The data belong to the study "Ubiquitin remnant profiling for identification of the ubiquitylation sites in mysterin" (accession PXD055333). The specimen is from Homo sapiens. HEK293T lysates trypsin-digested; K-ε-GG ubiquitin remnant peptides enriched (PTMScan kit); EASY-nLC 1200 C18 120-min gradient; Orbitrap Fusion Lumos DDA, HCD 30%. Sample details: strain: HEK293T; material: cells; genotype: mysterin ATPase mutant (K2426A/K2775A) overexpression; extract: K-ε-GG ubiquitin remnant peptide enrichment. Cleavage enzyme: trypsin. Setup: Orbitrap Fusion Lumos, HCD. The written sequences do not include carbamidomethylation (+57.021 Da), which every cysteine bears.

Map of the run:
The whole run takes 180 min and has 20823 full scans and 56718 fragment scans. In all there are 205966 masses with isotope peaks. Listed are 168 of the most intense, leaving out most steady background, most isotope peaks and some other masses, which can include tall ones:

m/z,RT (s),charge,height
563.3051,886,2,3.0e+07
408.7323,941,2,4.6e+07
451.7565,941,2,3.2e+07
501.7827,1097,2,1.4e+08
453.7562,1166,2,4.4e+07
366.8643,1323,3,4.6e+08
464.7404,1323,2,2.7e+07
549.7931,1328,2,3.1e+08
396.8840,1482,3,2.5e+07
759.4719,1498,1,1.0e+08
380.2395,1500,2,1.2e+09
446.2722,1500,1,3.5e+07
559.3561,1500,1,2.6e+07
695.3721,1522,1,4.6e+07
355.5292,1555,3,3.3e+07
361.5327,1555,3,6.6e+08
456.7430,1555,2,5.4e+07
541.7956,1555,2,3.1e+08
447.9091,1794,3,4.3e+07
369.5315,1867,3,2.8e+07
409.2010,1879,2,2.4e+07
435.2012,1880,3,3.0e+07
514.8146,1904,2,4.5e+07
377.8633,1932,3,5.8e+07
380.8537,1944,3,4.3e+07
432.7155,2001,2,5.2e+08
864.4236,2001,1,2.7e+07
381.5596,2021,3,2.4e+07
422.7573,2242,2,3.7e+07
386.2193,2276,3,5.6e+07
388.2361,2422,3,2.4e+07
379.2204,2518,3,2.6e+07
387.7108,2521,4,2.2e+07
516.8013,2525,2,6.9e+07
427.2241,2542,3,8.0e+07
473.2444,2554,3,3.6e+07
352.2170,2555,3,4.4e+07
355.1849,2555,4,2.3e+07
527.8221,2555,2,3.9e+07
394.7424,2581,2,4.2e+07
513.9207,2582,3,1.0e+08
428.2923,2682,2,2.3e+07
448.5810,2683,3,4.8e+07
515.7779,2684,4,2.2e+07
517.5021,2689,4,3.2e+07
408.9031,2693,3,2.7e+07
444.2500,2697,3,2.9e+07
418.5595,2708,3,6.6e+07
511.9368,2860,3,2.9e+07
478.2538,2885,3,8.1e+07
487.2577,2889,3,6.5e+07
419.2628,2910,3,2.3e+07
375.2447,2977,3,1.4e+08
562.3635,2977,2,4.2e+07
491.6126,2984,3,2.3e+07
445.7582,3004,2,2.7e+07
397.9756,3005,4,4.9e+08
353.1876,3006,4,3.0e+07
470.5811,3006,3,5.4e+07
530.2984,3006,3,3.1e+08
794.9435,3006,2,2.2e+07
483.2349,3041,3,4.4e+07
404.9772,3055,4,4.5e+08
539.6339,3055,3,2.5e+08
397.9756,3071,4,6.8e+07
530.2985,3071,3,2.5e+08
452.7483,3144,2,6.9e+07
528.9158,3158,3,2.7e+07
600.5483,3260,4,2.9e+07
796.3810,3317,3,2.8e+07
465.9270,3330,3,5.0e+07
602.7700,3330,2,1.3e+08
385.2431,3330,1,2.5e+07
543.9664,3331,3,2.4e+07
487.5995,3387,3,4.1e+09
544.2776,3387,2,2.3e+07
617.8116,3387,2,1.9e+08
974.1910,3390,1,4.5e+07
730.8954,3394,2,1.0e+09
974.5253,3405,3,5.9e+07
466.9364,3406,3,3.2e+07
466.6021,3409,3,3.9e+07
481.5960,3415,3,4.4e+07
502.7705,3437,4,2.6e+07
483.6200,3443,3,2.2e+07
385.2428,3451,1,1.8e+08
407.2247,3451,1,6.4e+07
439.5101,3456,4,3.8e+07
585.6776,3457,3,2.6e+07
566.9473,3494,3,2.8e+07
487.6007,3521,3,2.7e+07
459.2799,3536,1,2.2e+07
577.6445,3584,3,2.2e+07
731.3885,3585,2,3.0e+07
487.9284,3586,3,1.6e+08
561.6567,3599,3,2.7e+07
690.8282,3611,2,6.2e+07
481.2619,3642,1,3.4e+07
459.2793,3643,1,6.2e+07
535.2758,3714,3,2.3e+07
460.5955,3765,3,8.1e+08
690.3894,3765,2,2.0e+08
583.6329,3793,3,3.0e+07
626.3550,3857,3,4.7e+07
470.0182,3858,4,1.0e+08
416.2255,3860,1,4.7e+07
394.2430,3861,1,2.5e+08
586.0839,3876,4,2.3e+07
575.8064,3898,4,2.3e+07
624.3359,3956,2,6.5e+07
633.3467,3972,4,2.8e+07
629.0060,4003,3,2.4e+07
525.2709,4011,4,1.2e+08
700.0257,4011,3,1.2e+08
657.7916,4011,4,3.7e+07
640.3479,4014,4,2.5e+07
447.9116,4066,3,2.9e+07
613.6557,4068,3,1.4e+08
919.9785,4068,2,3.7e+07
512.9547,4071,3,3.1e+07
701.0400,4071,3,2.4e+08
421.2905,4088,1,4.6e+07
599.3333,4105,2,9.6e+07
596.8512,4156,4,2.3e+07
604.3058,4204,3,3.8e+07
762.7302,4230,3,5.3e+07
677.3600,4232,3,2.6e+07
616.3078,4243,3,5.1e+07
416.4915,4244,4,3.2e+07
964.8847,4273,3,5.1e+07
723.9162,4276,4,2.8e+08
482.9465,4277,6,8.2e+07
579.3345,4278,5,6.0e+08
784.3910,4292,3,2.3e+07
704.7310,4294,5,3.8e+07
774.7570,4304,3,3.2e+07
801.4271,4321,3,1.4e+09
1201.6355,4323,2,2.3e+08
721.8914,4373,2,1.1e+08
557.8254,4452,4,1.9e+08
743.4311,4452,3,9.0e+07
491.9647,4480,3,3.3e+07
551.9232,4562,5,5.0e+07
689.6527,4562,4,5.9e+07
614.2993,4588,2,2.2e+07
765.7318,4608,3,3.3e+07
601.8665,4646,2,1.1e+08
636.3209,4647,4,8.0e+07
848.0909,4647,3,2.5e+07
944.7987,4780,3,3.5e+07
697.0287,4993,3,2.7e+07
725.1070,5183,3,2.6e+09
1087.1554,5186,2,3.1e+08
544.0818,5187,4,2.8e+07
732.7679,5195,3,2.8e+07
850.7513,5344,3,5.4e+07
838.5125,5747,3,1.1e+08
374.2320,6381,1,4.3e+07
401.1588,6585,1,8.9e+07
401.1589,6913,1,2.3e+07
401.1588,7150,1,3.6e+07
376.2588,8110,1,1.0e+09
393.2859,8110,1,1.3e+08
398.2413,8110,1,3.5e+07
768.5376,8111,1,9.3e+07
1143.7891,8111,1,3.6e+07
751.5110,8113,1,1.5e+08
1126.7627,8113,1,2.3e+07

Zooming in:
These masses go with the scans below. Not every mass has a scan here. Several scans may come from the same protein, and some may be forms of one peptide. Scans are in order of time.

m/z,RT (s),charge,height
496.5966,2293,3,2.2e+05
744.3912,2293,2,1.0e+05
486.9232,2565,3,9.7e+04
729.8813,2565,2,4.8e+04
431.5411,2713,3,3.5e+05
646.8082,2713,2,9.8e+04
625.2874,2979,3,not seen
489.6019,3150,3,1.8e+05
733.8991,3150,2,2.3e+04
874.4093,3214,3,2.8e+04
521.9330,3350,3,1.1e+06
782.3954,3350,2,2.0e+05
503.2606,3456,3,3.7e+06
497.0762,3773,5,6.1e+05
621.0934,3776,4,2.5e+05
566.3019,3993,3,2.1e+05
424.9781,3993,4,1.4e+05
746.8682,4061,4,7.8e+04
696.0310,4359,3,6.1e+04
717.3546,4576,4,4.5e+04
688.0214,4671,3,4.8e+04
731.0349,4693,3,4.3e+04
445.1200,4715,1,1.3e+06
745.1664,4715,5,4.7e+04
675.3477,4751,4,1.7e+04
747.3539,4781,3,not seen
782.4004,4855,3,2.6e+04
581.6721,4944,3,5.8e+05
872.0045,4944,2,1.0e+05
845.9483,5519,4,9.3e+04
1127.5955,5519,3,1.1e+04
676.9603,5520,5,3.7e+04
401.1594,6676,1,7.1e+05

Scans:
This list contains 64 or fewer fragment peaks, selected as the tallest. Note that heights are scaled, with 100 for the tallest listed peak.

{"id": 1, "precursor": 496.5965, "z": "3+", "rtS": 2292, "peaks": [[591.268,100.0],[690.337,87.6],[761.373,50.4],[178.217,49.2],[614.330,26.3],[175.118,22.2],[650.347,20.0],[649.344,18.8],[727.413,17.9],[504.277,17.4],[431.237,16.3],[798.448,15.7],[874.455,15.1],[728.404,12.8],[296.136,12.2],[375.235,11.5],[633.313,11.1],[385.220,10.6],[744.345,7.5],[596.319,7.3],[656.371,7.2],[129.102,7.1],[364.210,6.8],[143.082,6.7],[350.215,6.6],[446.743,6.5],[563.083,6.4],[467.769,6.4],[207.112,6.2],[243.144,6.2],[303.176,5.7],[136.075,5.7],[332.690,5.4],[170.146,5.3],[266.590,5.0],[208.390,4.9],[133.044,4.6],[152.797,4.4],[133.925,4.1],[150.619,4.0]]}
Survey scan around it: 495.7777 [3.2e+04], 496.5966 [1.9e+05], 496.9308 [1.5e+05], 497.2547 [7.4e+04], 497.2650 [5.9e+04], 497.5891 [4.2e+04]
Labelled peaks: 591.268: y4 | 690.337: y5 | 761.373: y6 | 614.330: b5 | 175.118: y1 | 727.413: b6 | 431.237: y3 | 798.448: b7 | 874.455: y7 | 296.136: y4++ | 385.220: b3 | 744.345: y6-NH3 | 596.319: b5-H2O | 364.210: b6++ | 143.082: b2 | 303.176: y2 | 133.044: C(cam) immonium
Matches:
- AAK(+114.04)TQLAVCQQR - 0.99
Source protein: Peptidyl-prolyl cis-trans isomerase FKBP4 (FKBP4, Q02790)

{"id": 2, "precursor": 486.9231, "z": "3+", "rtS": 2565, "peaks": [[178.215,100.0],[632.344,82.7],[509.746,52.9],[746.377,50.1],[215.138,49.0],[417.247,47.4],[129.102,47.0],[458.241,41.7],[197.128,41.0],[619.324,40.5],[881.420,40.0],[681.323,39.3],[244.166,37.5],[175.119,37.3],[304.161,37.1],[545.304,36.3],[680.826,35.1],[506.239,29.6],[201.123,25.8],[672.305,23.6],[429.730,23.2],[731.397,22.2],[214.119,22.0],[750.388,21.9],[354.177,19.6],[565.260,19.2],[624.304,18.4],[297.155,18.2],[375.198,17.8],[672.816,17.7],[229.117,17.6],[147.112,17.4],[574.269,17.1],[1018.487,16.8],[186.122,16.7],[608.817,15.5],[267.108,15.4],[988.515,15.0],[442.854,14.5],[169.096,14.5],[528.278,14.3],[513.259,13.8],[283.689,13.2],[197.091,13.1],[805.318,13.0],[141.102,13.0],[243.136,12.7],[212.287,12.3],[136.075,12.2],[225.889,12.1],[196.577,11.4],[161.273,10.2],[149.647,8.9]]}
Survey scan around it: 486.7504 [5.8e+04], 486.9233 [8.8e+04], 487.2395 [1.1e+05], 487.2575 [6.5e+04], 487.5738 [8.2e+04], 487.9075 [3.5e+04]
Labelled peaks: 632.344: y5 | 746.377: y6 | 215.138: a2 | 417.247: y3 | 175.119: y1 | 304.161: y2 | 545.304: y4 | 608.817: y9++ | 988.515: y7 | 528.278: y4-NH3 | 243.136: b2
Matches:
- ELVEK(+114.04)NSQLER - 0.99
Source protein: TSC22 domain family protein 3 (TSC22D3, Q99576)

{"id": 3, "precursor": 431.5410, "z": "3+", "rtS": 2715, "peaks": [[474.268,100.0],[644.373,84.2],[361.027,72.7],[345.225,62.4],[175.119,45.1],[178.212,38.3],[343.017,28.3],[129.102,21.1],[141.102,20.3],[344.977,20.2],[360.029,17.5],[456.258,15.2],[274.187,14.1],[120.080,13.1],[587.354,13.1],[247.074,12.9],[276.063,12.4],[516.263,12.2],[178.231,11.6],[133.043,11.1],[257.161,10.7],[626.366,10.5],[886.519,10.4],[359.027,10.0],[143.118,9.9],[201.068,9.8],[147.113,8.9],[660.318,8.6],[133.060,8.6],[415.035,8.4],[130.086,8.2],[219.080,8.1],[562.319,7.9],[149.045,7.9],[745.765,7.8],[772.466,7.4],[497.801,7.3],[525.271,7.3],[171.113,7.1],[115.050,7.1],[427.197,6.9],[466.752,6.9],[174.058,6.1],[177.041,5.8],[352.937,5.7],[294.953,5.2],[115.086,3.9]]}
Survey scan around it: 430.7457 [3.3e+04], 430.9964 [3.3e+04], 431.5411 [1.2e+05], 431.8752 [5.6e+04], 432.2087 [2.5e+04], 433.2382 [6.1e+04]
Labelled peaks: 474.268: y4 | 644.373: y6 | 345.225: y3 | 175.119: y1 | 456.258: y4-H2O | 274.187: y2 | 587.354: y5 | 247.074: b2 | 276.063: internal DC | 133.043: C(cam) immonium | 257.161: y2-NH3 | 626.366: y6-H2O | 886.519: y7 | 143.118: internal GL-CO | 219.080: a2 | 171.113: internal GL
Matches:
- MDCK(+114.04)GLEAVR - 0.99
Source protein: DNA polymerase delta catalytic subunit (POLD1, P28340)

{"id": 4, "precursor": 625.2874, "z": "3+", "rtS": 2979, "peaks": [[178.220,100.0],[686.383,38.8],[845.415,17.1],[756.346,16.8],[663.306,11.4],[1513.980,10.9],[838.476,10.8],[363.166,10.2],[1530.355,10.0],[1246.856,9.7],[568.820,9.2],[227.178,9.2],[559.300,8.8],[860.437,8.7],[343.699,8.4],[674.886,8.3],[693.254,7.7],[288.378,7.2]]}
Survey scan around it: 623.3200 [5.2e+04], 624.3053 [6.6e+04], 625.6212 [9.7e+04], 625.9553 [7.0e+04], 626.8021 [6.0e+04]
Labelled peaks: 845.415: y6 | 756.346: y11++ | 663.306: y10++ | 363.166: b3
Matches:
- FSQWLDDHPSEK(+114.04)DR - 0.60
- something unlisted - 0.40
Source protein: Conserved oligomeric Golgi complex subunit 5 (COG5, Q9UP83), if the peptide is right

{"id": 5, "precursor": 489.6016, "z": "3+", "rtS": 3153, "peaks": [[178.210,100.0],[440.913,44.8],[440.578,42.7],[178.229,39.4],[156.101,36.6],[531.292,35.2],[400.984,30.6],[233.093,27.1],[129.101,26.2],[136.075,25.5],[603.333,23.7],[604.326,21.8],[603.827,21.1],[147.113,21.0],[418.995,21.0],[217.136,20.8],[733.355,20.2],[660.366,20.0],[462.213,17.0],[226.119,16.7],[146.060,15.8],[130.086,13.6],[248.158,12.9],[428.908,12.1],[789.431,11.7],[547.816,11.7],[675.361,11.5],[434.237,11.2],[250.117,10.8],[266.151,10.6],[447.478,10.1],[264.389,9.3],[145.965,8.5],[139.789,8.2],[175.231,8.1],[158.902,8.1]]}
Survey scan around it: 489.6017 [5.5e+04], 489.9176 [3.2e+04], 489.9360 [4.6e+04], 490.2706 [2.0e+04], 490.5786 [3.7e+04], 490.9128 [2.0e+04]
Labelled peaks: 440.913: y10+++ isotope | 440.578: y10+++ | 531.292: y4 | 129.101: y1-H2O | 603.333: y9-NH3++ | 147.113: y1 | 217.136: a2 | 660.366: y10++ | 130.086: y1-NH3 | 248.158: y2 | 547.816: y8++ | 434.237: y3 | 266.151: y4++
Matches:
- FPQIK(+114.04)AHPWTK - 0.99
Source protein: Glycogen synthase kinase-3 beta (GSK3B, P49841) (or a close relative)

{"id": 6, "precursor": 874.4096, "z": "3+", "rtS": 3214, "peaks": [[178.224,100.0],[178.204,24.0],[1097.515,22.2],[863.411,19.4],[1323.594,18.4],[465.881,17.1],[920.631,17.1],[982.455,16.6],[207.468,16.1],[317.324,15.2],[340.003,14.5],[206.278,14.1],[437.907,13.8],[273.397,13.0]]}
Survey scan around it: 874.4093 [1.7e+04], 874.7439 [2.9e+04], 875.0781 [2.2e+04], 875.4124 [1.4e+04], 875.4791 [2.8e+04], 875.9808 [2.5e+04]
Labelled peaks: 1097.515: y11 | 863.411: y9
Matches:
- VGEVCHITCK(+114.04)PEYAYGSAGSPPK - 0.60
- something unlisted - 0.40
Source protein: Peptidyl-prolyl cis-trans isomerase FKBP4 (FKBP4, Q02790), if the peptide is right

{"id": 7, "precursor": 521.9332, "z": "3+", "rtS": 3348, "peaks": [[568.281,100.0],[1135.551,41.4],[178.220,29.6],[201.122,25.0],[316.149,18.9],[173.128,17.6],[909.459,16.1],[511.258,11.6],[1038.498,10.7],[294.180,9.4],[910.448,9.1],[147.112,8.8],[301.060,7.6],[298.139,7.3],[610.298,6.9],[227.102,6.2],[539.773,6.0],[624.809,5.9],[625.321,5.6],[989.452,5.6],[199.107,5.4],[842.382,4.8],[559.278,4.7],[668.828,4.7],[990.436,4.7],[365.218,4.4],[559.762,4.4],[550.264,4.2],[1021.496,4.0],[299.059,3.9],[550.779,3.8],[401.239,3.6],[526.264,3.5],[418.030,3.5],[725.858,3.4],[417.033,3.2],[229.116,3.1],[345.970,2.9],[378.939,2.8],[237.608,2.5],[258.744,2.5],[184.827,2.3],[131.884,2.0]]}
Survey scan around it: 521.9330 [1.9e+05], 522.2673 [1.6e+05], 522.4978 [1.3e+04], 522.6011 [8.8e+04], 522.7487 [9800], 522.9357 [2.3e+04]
Labelled peaks: 568.281: y9++ | 1135.551: y9 | 201.122: b2 | 316.149: b3 | 173.128: a2 | 909.459: y7 | 1038.498: y8 | 294.180: y2 | 147.112: y1 | 298.139: b3-H2O | 610.298: y5 | 227.102: internal PE | 199.107: internal PE-CO | 559.278: y9-H2O++ | 365.218: y3 | 559.762: y9-NH3++ | 229.116: internal DI
Matches:
- LSDIPEGK(+114.04)NMAFK - 0.99
Source protein: Cytochrome b-c1 complex subunit Rieske, mitochondrial (UQCRFS1, P47985) (or a close relative)

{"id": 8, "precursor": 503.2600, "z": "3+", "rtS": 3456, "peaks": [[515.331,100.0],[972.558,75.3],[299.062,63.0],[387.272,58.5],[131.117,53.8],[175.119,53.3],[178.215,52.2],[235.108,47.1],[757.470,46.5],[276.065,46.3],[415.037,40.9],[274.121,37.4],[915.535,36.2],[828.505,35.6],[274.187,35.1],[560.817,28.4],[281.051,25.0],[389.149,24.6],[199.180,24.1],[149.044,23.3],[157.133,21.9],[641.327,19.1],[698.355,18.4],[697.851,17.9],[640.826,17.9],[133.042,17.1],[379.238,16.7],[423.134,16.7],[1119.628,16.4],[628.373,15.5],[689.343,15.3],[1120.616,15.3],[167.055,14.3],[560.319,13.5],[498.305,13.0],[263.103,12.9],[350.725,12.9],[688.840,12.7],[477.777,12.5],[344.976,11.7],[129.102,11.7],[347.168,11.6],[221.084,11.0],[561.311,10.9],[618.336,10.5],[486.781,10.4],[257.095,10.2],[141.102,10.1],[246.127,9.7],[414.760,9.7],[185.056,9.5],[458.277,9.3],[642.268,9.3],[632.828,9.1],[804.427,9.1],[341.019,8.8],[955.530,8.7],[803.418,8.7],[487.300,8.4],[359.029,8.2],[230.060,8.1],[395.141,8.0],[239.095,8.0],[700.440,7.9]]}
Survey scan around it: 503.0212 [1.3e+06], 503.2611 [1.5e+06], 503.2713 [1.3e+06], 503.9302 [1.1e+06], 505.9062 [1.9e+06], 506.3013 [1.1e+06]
Labelled peaks: 515.331: y4 | 972.558: y8 | 387.272: y3 | 175.119: y1 | 235.108: internal DF-CO | 757.470: y5 | 276.065: internal CD | 274.121: b2 | 915.535: y7 | 828.505: y6 | 274.187: y2 | 389.149: b3 | 698.355: y11++ isotope | 697.851: y11++ | 133.042: C(cam) immonium | 379.238: y5++ | 423.134: internal CDF | 1119.628: y9 | 689.343: y11-H2O++ isotope | 560.319: y9++ | 498.305: y4-NH3 | 263.103: internal DF | 688.840: y11-H2O++ | 477.777: y8-H2O++ | 486.781: y8++ | 246.127: a2 | 414.760: y6++ | 458.277: y7++ | 955.530: y8-NH3
Matches:
- LCDFGSAK(+114.04)QLVR - 0.99
Source protein: Glycogen synthase kinase-3 beta (GSK3B, P49841) (or a close relative)

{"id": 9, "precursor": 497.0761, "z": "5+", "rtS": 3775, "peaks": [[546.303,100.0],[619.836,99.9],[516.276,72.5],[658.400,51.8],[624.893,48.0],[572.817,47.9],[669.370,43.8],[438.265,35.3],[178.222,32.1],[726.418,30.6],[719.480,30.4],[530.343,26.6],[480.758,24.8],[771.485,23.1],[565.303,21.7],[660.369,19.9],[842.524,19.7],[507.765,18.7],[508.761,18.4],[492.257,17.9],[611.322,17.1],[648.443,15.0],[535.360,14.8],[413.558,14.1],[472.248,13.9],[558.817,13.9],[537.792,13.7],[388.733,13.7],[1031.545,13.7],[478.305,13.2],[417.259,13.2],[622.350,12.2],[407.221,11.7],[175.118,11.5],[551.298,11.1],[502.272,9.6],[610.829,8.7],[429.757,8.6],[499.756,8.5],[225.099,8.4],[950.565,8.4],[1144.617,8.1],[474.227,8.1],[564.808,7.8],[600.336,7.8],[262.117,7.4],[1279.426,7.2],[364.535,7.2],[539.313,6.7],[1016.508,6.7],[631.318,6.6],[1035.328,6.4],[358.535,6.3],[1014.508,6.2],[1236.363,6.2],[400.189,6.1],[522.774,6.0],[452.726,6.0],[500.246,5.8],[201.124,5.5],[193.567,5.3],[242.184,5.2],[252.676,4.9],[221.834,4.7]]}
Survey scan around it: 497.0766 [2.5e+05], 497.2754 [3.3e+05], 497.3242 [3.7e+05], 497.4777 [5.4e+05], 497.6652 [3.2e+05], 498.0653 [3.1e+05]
Labelled peaks: 546.303: y9++ | 619.836: y10++ | 516.276: b9++ | 572.817: b10++ | 669.370: y11++ | 438.265: y7++ | 480.758: b8++ | 660.369: y11-H2O++ | 507.765: b9-NH3++ | 492.257: y4 | 611.322: y10-NH3++ | 413.558: y10+++ | 472.248: b8-NH3++ | 537.792: y9-NH3++ | 388.733: y6++ | 1031.545: b9 | 622.350: b11++ | 407.221: b7++ | 175.118: y1 | 610.829: y10-H2O++ | 429.757: y7-NH3++ | 1144.617: b10 | 262.117: internal FN | 364.535: y9+++ | 1014.508: b9-NH3
Matches:
- KKGTHFNFAIVFTDVKRPGYR - 0.99
Source protein: Histone deacetylase complex subunit SAP18 (SAP18, O00422)

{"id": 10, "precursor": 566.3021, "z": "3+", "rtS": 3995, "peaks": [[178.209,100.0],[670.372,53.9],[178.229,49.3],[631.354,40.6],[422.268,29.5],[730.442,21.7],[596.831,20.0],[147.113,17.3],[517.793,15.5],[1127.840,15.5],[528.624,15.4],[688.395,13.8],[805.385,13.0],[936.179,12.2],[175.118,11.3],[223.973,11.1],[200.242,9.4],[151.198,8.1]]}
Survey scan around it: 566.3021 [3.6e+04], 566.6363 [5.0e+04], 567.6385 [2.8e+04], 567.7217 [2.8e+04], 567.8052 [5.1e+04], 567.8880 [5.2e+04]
Labelled peaks: 422.268: y8++ | 730.442: y7 | 596.831: y11++ | 147.113: y1
Matches:
- DK(+114.04)FSFDLGKGEVIK - 0.90
Source protein: Peptidyl-prolyl cis-trans isomerase FKBP4 (FKBP4, Q02790)

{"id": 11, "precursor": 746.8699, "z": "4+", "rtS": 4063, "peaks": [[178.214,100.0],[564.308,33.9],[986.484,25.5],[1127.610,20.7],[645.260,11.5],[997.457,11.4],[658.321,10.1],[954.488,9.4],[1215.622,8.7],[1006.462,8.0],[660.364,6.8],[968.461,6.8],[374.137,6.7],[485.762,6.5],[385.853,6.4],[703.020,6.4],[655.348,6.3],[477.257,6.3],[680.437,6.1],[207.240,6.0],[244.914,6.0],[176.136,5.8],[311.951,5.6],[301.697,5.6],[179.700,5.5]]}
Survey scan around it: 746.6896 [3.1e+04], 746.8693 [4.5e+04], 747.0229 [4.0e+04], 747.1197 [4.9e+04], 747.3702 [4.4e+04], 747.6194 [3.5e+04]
Labelled peaks: 564.308: y9++ | 986.484: y17++ | 1127.610: y9 | 954.488: y17-CH4SO++ | 660.364: y6 | 374.137: internal PM(+15.99)E | 655.348: y11-H2O++
Matches:
- ATESGAQSAPLPM(+15.99)EGVDISPK(+114.04)QDEGVLK - 0.55
- something unlisted - 0.45
Source protein: Peptidyl-prolyl cis-trans isomerase FKBP4 (FKBP4, Q02790), if the peptide is right

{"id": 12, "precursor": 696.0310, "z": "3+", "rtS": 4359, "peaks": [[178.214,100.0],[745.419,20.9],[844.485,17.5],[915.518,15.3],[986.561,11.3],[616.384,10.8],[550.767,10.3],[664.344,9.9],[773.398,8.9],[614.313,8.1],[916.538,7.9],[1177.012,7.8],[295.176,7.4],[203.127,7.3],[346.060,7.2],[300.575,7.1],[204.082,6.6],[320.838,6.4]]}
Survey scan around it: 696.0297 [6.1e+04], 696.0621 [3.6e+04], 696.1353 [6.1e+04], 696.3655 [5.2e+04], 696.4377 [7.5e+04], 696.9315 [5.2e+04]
Labelled peaks: 745.419: y6 | 844.485: y7 | 915.518: y8 | 986.561: y9 | 616.384: y5 | 550.767: b8++ | 614.313: internal K(+114.04)EIE
Matches:
- TQK(+114.04)EIEQEAAVELSQLR - 0.90
Source protein: Cytochrome b-c1 complex subunit Rieske, mitochondrial (UQCRFS1, P47985)

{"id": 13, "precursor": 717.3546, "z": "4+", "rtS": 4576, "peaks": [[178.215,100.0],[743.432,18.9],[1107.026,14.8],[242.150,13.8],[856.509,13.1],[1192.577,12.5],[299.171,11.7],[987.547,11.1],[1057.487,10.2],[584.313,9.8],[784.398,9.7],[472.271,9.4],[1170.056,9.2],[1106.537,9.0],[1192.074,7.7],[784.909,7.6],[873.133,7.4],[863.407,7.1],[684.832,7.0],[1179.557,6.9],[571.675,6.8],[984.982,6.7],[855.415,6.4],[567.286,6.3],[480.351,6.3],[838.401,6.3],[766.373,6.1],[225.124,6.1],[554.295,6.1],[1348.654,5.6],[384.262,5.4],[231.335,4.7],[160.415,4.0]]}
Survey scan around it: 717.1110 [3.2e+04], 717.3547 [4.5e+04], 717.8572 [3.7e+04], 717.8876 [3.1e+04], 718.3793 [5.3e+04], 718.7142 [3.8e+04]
Labelled peaks: 1170.056: y18++ | 863.407: y14++ | 855.415: y6 | 766.373: y12++ | 554.295: y4 | 1348.654: y22++
Matches:
- IGNSGVEEIK(+114.04)GHPFFEGVDWEHIR - 0.90
Source protein: Serine/threonine-protein kinase 38-like (STK38L, Q9Y2H1)

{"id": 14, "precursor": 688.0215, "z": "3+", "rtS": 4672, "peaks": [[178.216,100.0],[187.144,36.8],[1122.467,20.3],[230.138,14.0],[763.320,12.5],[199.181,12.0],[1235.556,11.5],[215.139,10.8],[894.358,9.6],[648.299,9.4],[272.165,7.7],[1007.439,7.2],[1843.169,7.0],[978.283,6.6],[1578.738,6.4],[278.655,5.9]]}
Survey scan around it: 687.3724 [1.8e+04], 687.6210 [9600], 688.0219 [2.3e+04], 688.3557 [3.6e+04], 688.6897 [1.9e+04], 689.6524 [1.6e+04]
Labelled peaks: 187.144: a2 | 1122.467: y10 | 763.320: y7 | 1235.556: y11 | 215.139: b2 | 894.358: y8 | 648.299: y6 | 272.165: b3 | 1007.439: y9 | 1578.738: y13
Matches:
- TIGVITK(+114.04)LDLMDEGTDAR - 0.99
Source protein: Dynamin-2 (DNM2, P50570) (or a close relative)

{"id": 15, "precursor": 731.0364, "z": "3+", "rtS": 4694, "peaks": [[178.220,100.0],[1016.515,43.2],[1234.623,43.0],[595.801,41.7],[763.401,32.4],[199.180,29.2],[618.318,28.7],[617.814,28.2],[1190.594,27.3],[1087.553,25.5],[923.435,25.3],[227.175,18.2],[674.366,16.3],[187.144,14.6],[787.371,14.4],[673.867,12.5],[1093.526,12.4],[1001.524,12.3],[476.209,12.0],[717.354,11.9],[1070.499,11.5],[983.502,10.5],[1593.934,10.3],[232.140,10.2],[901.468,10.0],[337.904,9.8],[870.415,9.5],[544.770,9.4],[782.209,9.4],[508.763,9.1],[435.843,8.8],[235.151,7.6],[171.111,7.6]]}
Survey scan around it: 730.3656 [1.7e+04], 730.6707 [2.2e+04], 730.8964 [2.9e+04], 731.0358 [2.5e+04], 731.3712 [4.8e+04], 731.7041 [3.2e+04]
Labelled peaks: 595.801: y11++ | 763.401: y7 | 1190.594: y11 | 923.435: y8 | 787.371: b5 | 1093.526: y10 | 1001.524: b7 | 983.502: b7-H2O
Matches:
- AK(+114.04)YFYITPGICPSLSTMK - 0.90
Source protein: PAX-interacting protein 1 (PAXIP1, Q6ZW49)

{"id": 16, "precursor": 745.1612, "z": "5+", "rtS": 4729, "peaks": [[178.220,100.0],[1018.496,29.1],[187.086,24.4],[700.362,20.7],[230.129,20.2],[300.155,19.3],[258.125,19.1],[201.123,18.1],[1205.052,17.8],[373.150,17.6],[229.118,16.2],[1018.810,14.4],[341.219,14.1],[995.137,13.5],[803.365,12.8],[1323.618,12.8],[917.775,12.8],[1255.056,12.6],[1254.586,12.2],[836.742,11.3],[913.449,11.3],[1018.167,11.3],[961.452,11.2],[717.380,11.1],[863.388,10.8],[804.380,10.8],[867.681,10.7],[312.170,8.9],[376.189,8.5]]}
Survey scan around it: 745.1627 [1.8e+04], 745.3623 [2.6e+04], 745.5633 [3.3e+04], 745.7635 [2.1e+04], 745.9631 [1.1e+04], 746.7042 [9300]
Labelled peaks: 1018.496: y27+++ isotope | 700.362: y8 | 230.129: a2 | 300.155: internal DIA | 258.125: b2 | 373.150: b3 | 341.219: y3 | 803.365: y22+++ | 1323.618: y13 | 913.449: y17++ | 1018.167: y27+++
Matches:
- AWDIAIATMK(+114.04)VGEVCHITCKPEYAYGSAGSPPK - 0.50
- AWDIAIATMKVGEVCHITCK(+114.04)PEYAYGSAGSPPK - 0.40
Same sequence; the site is what is uncertain.
Source protein: Peptidyl-prolyl cis-trans isomerase FKBP4 (FKBP4, Q02790)

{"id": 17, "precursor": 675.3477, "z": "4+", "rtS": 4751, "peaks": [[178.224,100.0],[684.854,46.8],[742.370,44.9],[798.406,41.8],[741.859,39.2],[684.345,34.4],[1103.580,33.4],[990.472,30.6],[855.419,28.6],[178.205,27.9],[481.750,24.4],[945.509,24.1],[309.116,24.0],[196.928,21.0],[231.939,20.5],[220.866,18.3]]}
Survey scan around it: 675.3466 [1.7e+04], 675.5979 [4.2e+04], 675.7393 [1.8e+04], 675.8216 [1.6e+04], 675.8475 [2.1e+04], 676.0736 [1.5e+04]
Labelled peaks: 798.406: y13++ | 741.859: y12++ | 684.345: y11++ | 1103.580: b9 | 990.472: b8
Matches:
- VFVHYTGWLLDGTK(+114.04)FDSSLDRK - 0.45
- VFVHYTGWLLDGTKFDSSLDRK(+114.04) - 0.15
- something unlisted - 0.40
Same sequence; the site is what is uncertain.
Source protein: Peptidyl-prolyl cis-trans isomerase FKBP4 (FKBP4, Q02790), if the peptide is right

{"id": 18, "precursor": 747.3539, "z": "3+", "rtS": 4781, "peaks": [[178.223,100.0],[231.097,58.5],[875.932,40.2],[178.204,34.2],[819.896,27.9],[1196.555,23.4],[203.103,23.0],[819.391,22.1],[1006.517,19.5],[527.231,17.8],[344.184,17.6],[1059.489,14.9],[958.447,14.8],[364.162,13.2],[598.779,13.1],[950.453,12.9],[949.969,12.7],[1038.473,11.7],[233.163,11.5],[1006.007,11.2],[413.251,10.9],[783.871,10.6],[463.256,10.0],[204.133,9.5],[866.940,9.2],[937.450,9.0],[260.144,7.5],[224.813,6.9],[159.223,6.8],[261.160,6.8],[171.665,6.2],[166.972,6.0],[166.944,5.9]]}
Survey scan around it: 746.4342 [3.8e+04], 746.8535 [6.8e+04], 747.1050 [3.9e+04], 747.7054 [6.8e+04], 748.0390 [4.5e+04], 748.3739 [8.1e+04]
Labelled peaks: none made
Matches: unknown

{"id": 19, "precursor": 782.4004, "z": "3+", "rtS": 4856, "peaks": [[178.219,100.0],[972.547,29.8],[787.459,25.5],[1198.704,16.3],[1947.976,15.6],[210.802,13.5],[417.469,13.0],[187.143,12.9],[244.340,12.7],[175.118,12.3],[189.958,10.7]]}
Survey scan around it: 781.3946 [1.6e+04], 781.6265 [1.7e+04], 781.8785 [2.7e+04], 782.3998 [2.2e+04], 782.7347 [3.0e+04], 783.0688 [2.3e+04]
Labelled peaks: 972.547: y7 | 787.459: y5 | 1198.704: y9 | 187.143: a2 | 175.118: y1
Matches:
- TIQQCCENILLNAAWLK(+114.04)R - 0.60
- something unlisted - 0.40
Source protein: Puromycin-sensitive aminopeptidase (NPEPPS, P55786), if the peptide is right

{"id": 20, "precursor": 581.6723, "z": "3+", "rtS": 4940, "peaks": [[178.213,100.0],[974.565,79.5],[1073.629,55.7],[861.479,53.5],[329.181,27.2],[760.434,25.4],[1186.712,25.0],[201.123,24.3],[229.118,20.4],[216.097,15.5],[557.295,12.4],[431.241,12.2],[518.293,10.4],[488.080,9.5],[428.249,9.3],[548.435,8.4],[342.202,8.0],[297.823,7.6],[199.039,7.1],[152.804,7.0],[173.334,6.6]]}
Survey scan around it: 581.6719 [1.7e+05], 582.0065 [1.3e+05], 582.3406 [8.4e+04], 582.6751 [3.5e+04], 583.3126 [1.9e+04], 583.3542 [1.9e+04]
Labelled peaks: 974.565: y7 | 1073.629: y8 | 861.479: y6 | 329.181: internal ISQ | 760.434: y5 | 1186.712: y9 | 201.123: a2 | 229.118: b2 | 216.097: internal SQ | 557.295: b5 | 431.241: y6++ | 518.293: y4 | 428.249: internal SQLV | 342.202: b3
Matches:
- IDISQLVITK(+114.04)ELTR - 0.99
Source protein: DNA polymerase delta catalytic subunit (POLD1, P28340)

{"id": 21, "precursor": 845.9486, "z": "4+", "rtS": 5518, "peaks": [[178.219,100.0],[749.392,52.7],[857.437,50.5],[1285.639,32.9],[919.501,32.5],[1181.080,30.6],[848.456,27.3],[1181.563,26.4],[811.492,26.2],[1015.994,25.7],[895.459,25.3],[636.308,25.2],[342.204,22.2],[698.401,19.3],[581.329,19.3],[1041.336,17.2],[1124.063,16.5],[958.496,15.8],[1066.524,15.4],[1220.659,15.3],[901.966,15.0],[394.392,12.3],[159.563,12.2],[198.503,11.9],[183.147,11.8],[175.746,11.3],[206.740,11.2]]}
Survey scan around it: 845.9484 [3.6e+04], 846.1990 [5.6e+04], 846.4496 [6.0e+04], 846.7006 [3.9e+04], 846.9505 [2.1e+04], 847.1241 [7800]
Labelled peaks: 749.392: y6 | 857.437: y23+++ | 1285.639: y23++ | 919.501: y8 | 848.456: y7 | 811.492: b7 | 1015.994: y18++ | 636.308: y5 | 342.204: internal DIL | 698.401: b6 | 581.329: y9++ | 958.496: y17++ | 1066.524: y19++
Matches:
- EKDILVLPLDLTDTGSHEAATK(+114.04)AVLQEFGR - 0.90
Source protein: Dehydrogenase/reductase SDR family member 7 (DHRS7, Q9Y394)

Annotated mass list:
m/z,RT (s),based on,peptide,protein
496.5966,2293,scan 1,AAK(+114.04)TQLAVCQQR,FKBP4
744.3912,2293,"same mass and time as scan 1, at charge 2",AAK(+114.04)TQLAVCQQR,FKBP4
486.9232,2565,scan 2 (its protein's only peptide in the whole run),ELVEK(+114.04)NSQLER,TSC22D3 (rests on one peptide)
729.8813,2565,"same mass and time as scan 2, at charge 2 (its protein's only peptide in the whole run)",ELVEK(+114.04)NSQLER,TSC22D3 (rests on one peptide)
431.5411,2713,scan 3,MDCK(+114.04)GLEAVR,POLD1
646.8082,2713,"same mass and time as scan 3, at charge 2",MDCK(+114.04)GLEAVR,POLD1
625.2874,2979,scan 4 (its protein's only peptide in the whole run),FSQWLDDHPSEK(+114.04)DR (uncertain),"COG5, if the peptide is right (rests on one peptide)"
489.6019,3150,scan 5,FPQIK(+114.04)AHPWTK,GSK3B (or a close relative)
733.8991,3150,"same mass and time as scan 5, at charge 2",FPQIK(+114.04)AHPWTK,GSK3B (or a close relative)
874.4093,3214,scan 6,VGEVCHITCK(+114.04)PEYAYGSAGSPPK (uncertain),"FKBP4, if the peptide is right"
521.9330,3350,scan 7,LSDIPEGK(+114.04)NMAFK,UQCRFS1 (or a close relative)
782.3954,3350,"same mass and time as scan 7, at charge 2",LSDIPEGK(+114.04)NMAFK,UQCRFS1 (or a close relative)
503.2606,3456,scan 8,LCDFGSAK(+114.04)QLVR,GSK3B (or a close relative)
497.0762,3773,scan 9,KKGTHFNFAIVFTDVKRPGYR,SAP18
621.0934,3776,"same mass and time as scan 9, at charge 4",KKGTHFNFAIVFTDVKRPGYR,SAP18
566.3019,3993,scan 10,DK(+114.04)FSFDLGKGEVIK,FKBP4
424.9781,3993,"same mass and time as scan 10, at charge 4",DK(+114.04)FSFDLGKGEVIK,FKBP4
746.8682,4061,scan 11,ATESGAQSAPLPM(+15.99)EGVDISPK(+114.04)QDEGVLK (uncertain),"FKBP4, if the peptide is right"
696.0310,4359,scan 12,TQK(+114.04)EIEQEAAVELSQLR,UQCRFS1
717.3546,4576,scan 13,IGNSGVEEIK(+114.04)GHPFFEGVDWEHIR,STK38L
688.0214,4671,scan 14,TIGVITK(+114.04)LDLMDEGTDAR,DNM2 (or a close relative)
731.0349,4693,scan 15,AK(+114.04)YFYITPGICPSLSTMK,PAXIP1
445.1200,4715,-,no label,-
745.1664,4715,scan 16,AWDIAIATMK(+114.04)VGEVCHITCKPEYAYGSAGSPPK (site uncertain),FKBP4
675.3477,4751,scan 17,VFVHYTGWLLDGTK(+114.04)FDSSLDRK (only a guess),"FKBP4, if the peptide is right"
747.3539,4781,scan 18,no label,-
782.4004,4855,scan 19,TIQQCCENILLNAAWLK(+114.04)R (uncertain),"NPEPPS, if the peptide is right"
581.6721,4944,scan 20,IDISQLVITK(+114.04)ELTR,POLD1
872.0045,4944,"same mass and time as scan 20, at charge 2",IDISQLVITK(+114.04)ELTR,POLD1
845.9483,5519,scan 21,EKDILVLPLDLTDTGSHEAATK(+114.04)AVLQEFGR,DHRS7
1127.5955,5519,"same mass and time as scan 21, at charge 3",EKDILVLPLDLTDTGSHEAATK(+114.04)AVLQEFGR,DHRS7
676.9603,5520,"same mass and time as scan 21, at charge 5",EKDILVLPLDLTDTGSHEAATK(+114.04)AVLQEFGR,DHRS7
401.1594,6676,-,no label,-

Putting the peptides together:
- Scans 1, 10 and 16: 3 peptides of Peptidyl-prolyl cis-trans isomerase FKBP4 (FKBP4, Q02790). These scans cover residues 75-121 and 388-399 of its 459 residues. Scans 6, 11 and 17 may belong here too.
- Scans 3 and 20: 2 peptides of DNA polymerase delta catalytic subunit (POLD1, P28340). These scans cover residues 824-833 and 876-889 of its 1107 residues.
- Scans 5 and 8: 2 peptides of Glycogen synthase kinase-3 beta (GSK3B, P49841). These scans cover residues 198-209 and 293-303 of its 420 residues. Each could also come from a close relative.
- Scans 7 and 12: 2 peptides of Cytochrome b-c1 complex subunit Rieske, mitochondrial (UQCRFS1, P47985). These scans cover residues 156-168 and 180-196 of its 274 residues. 1 of the peptides could also come from a close relative.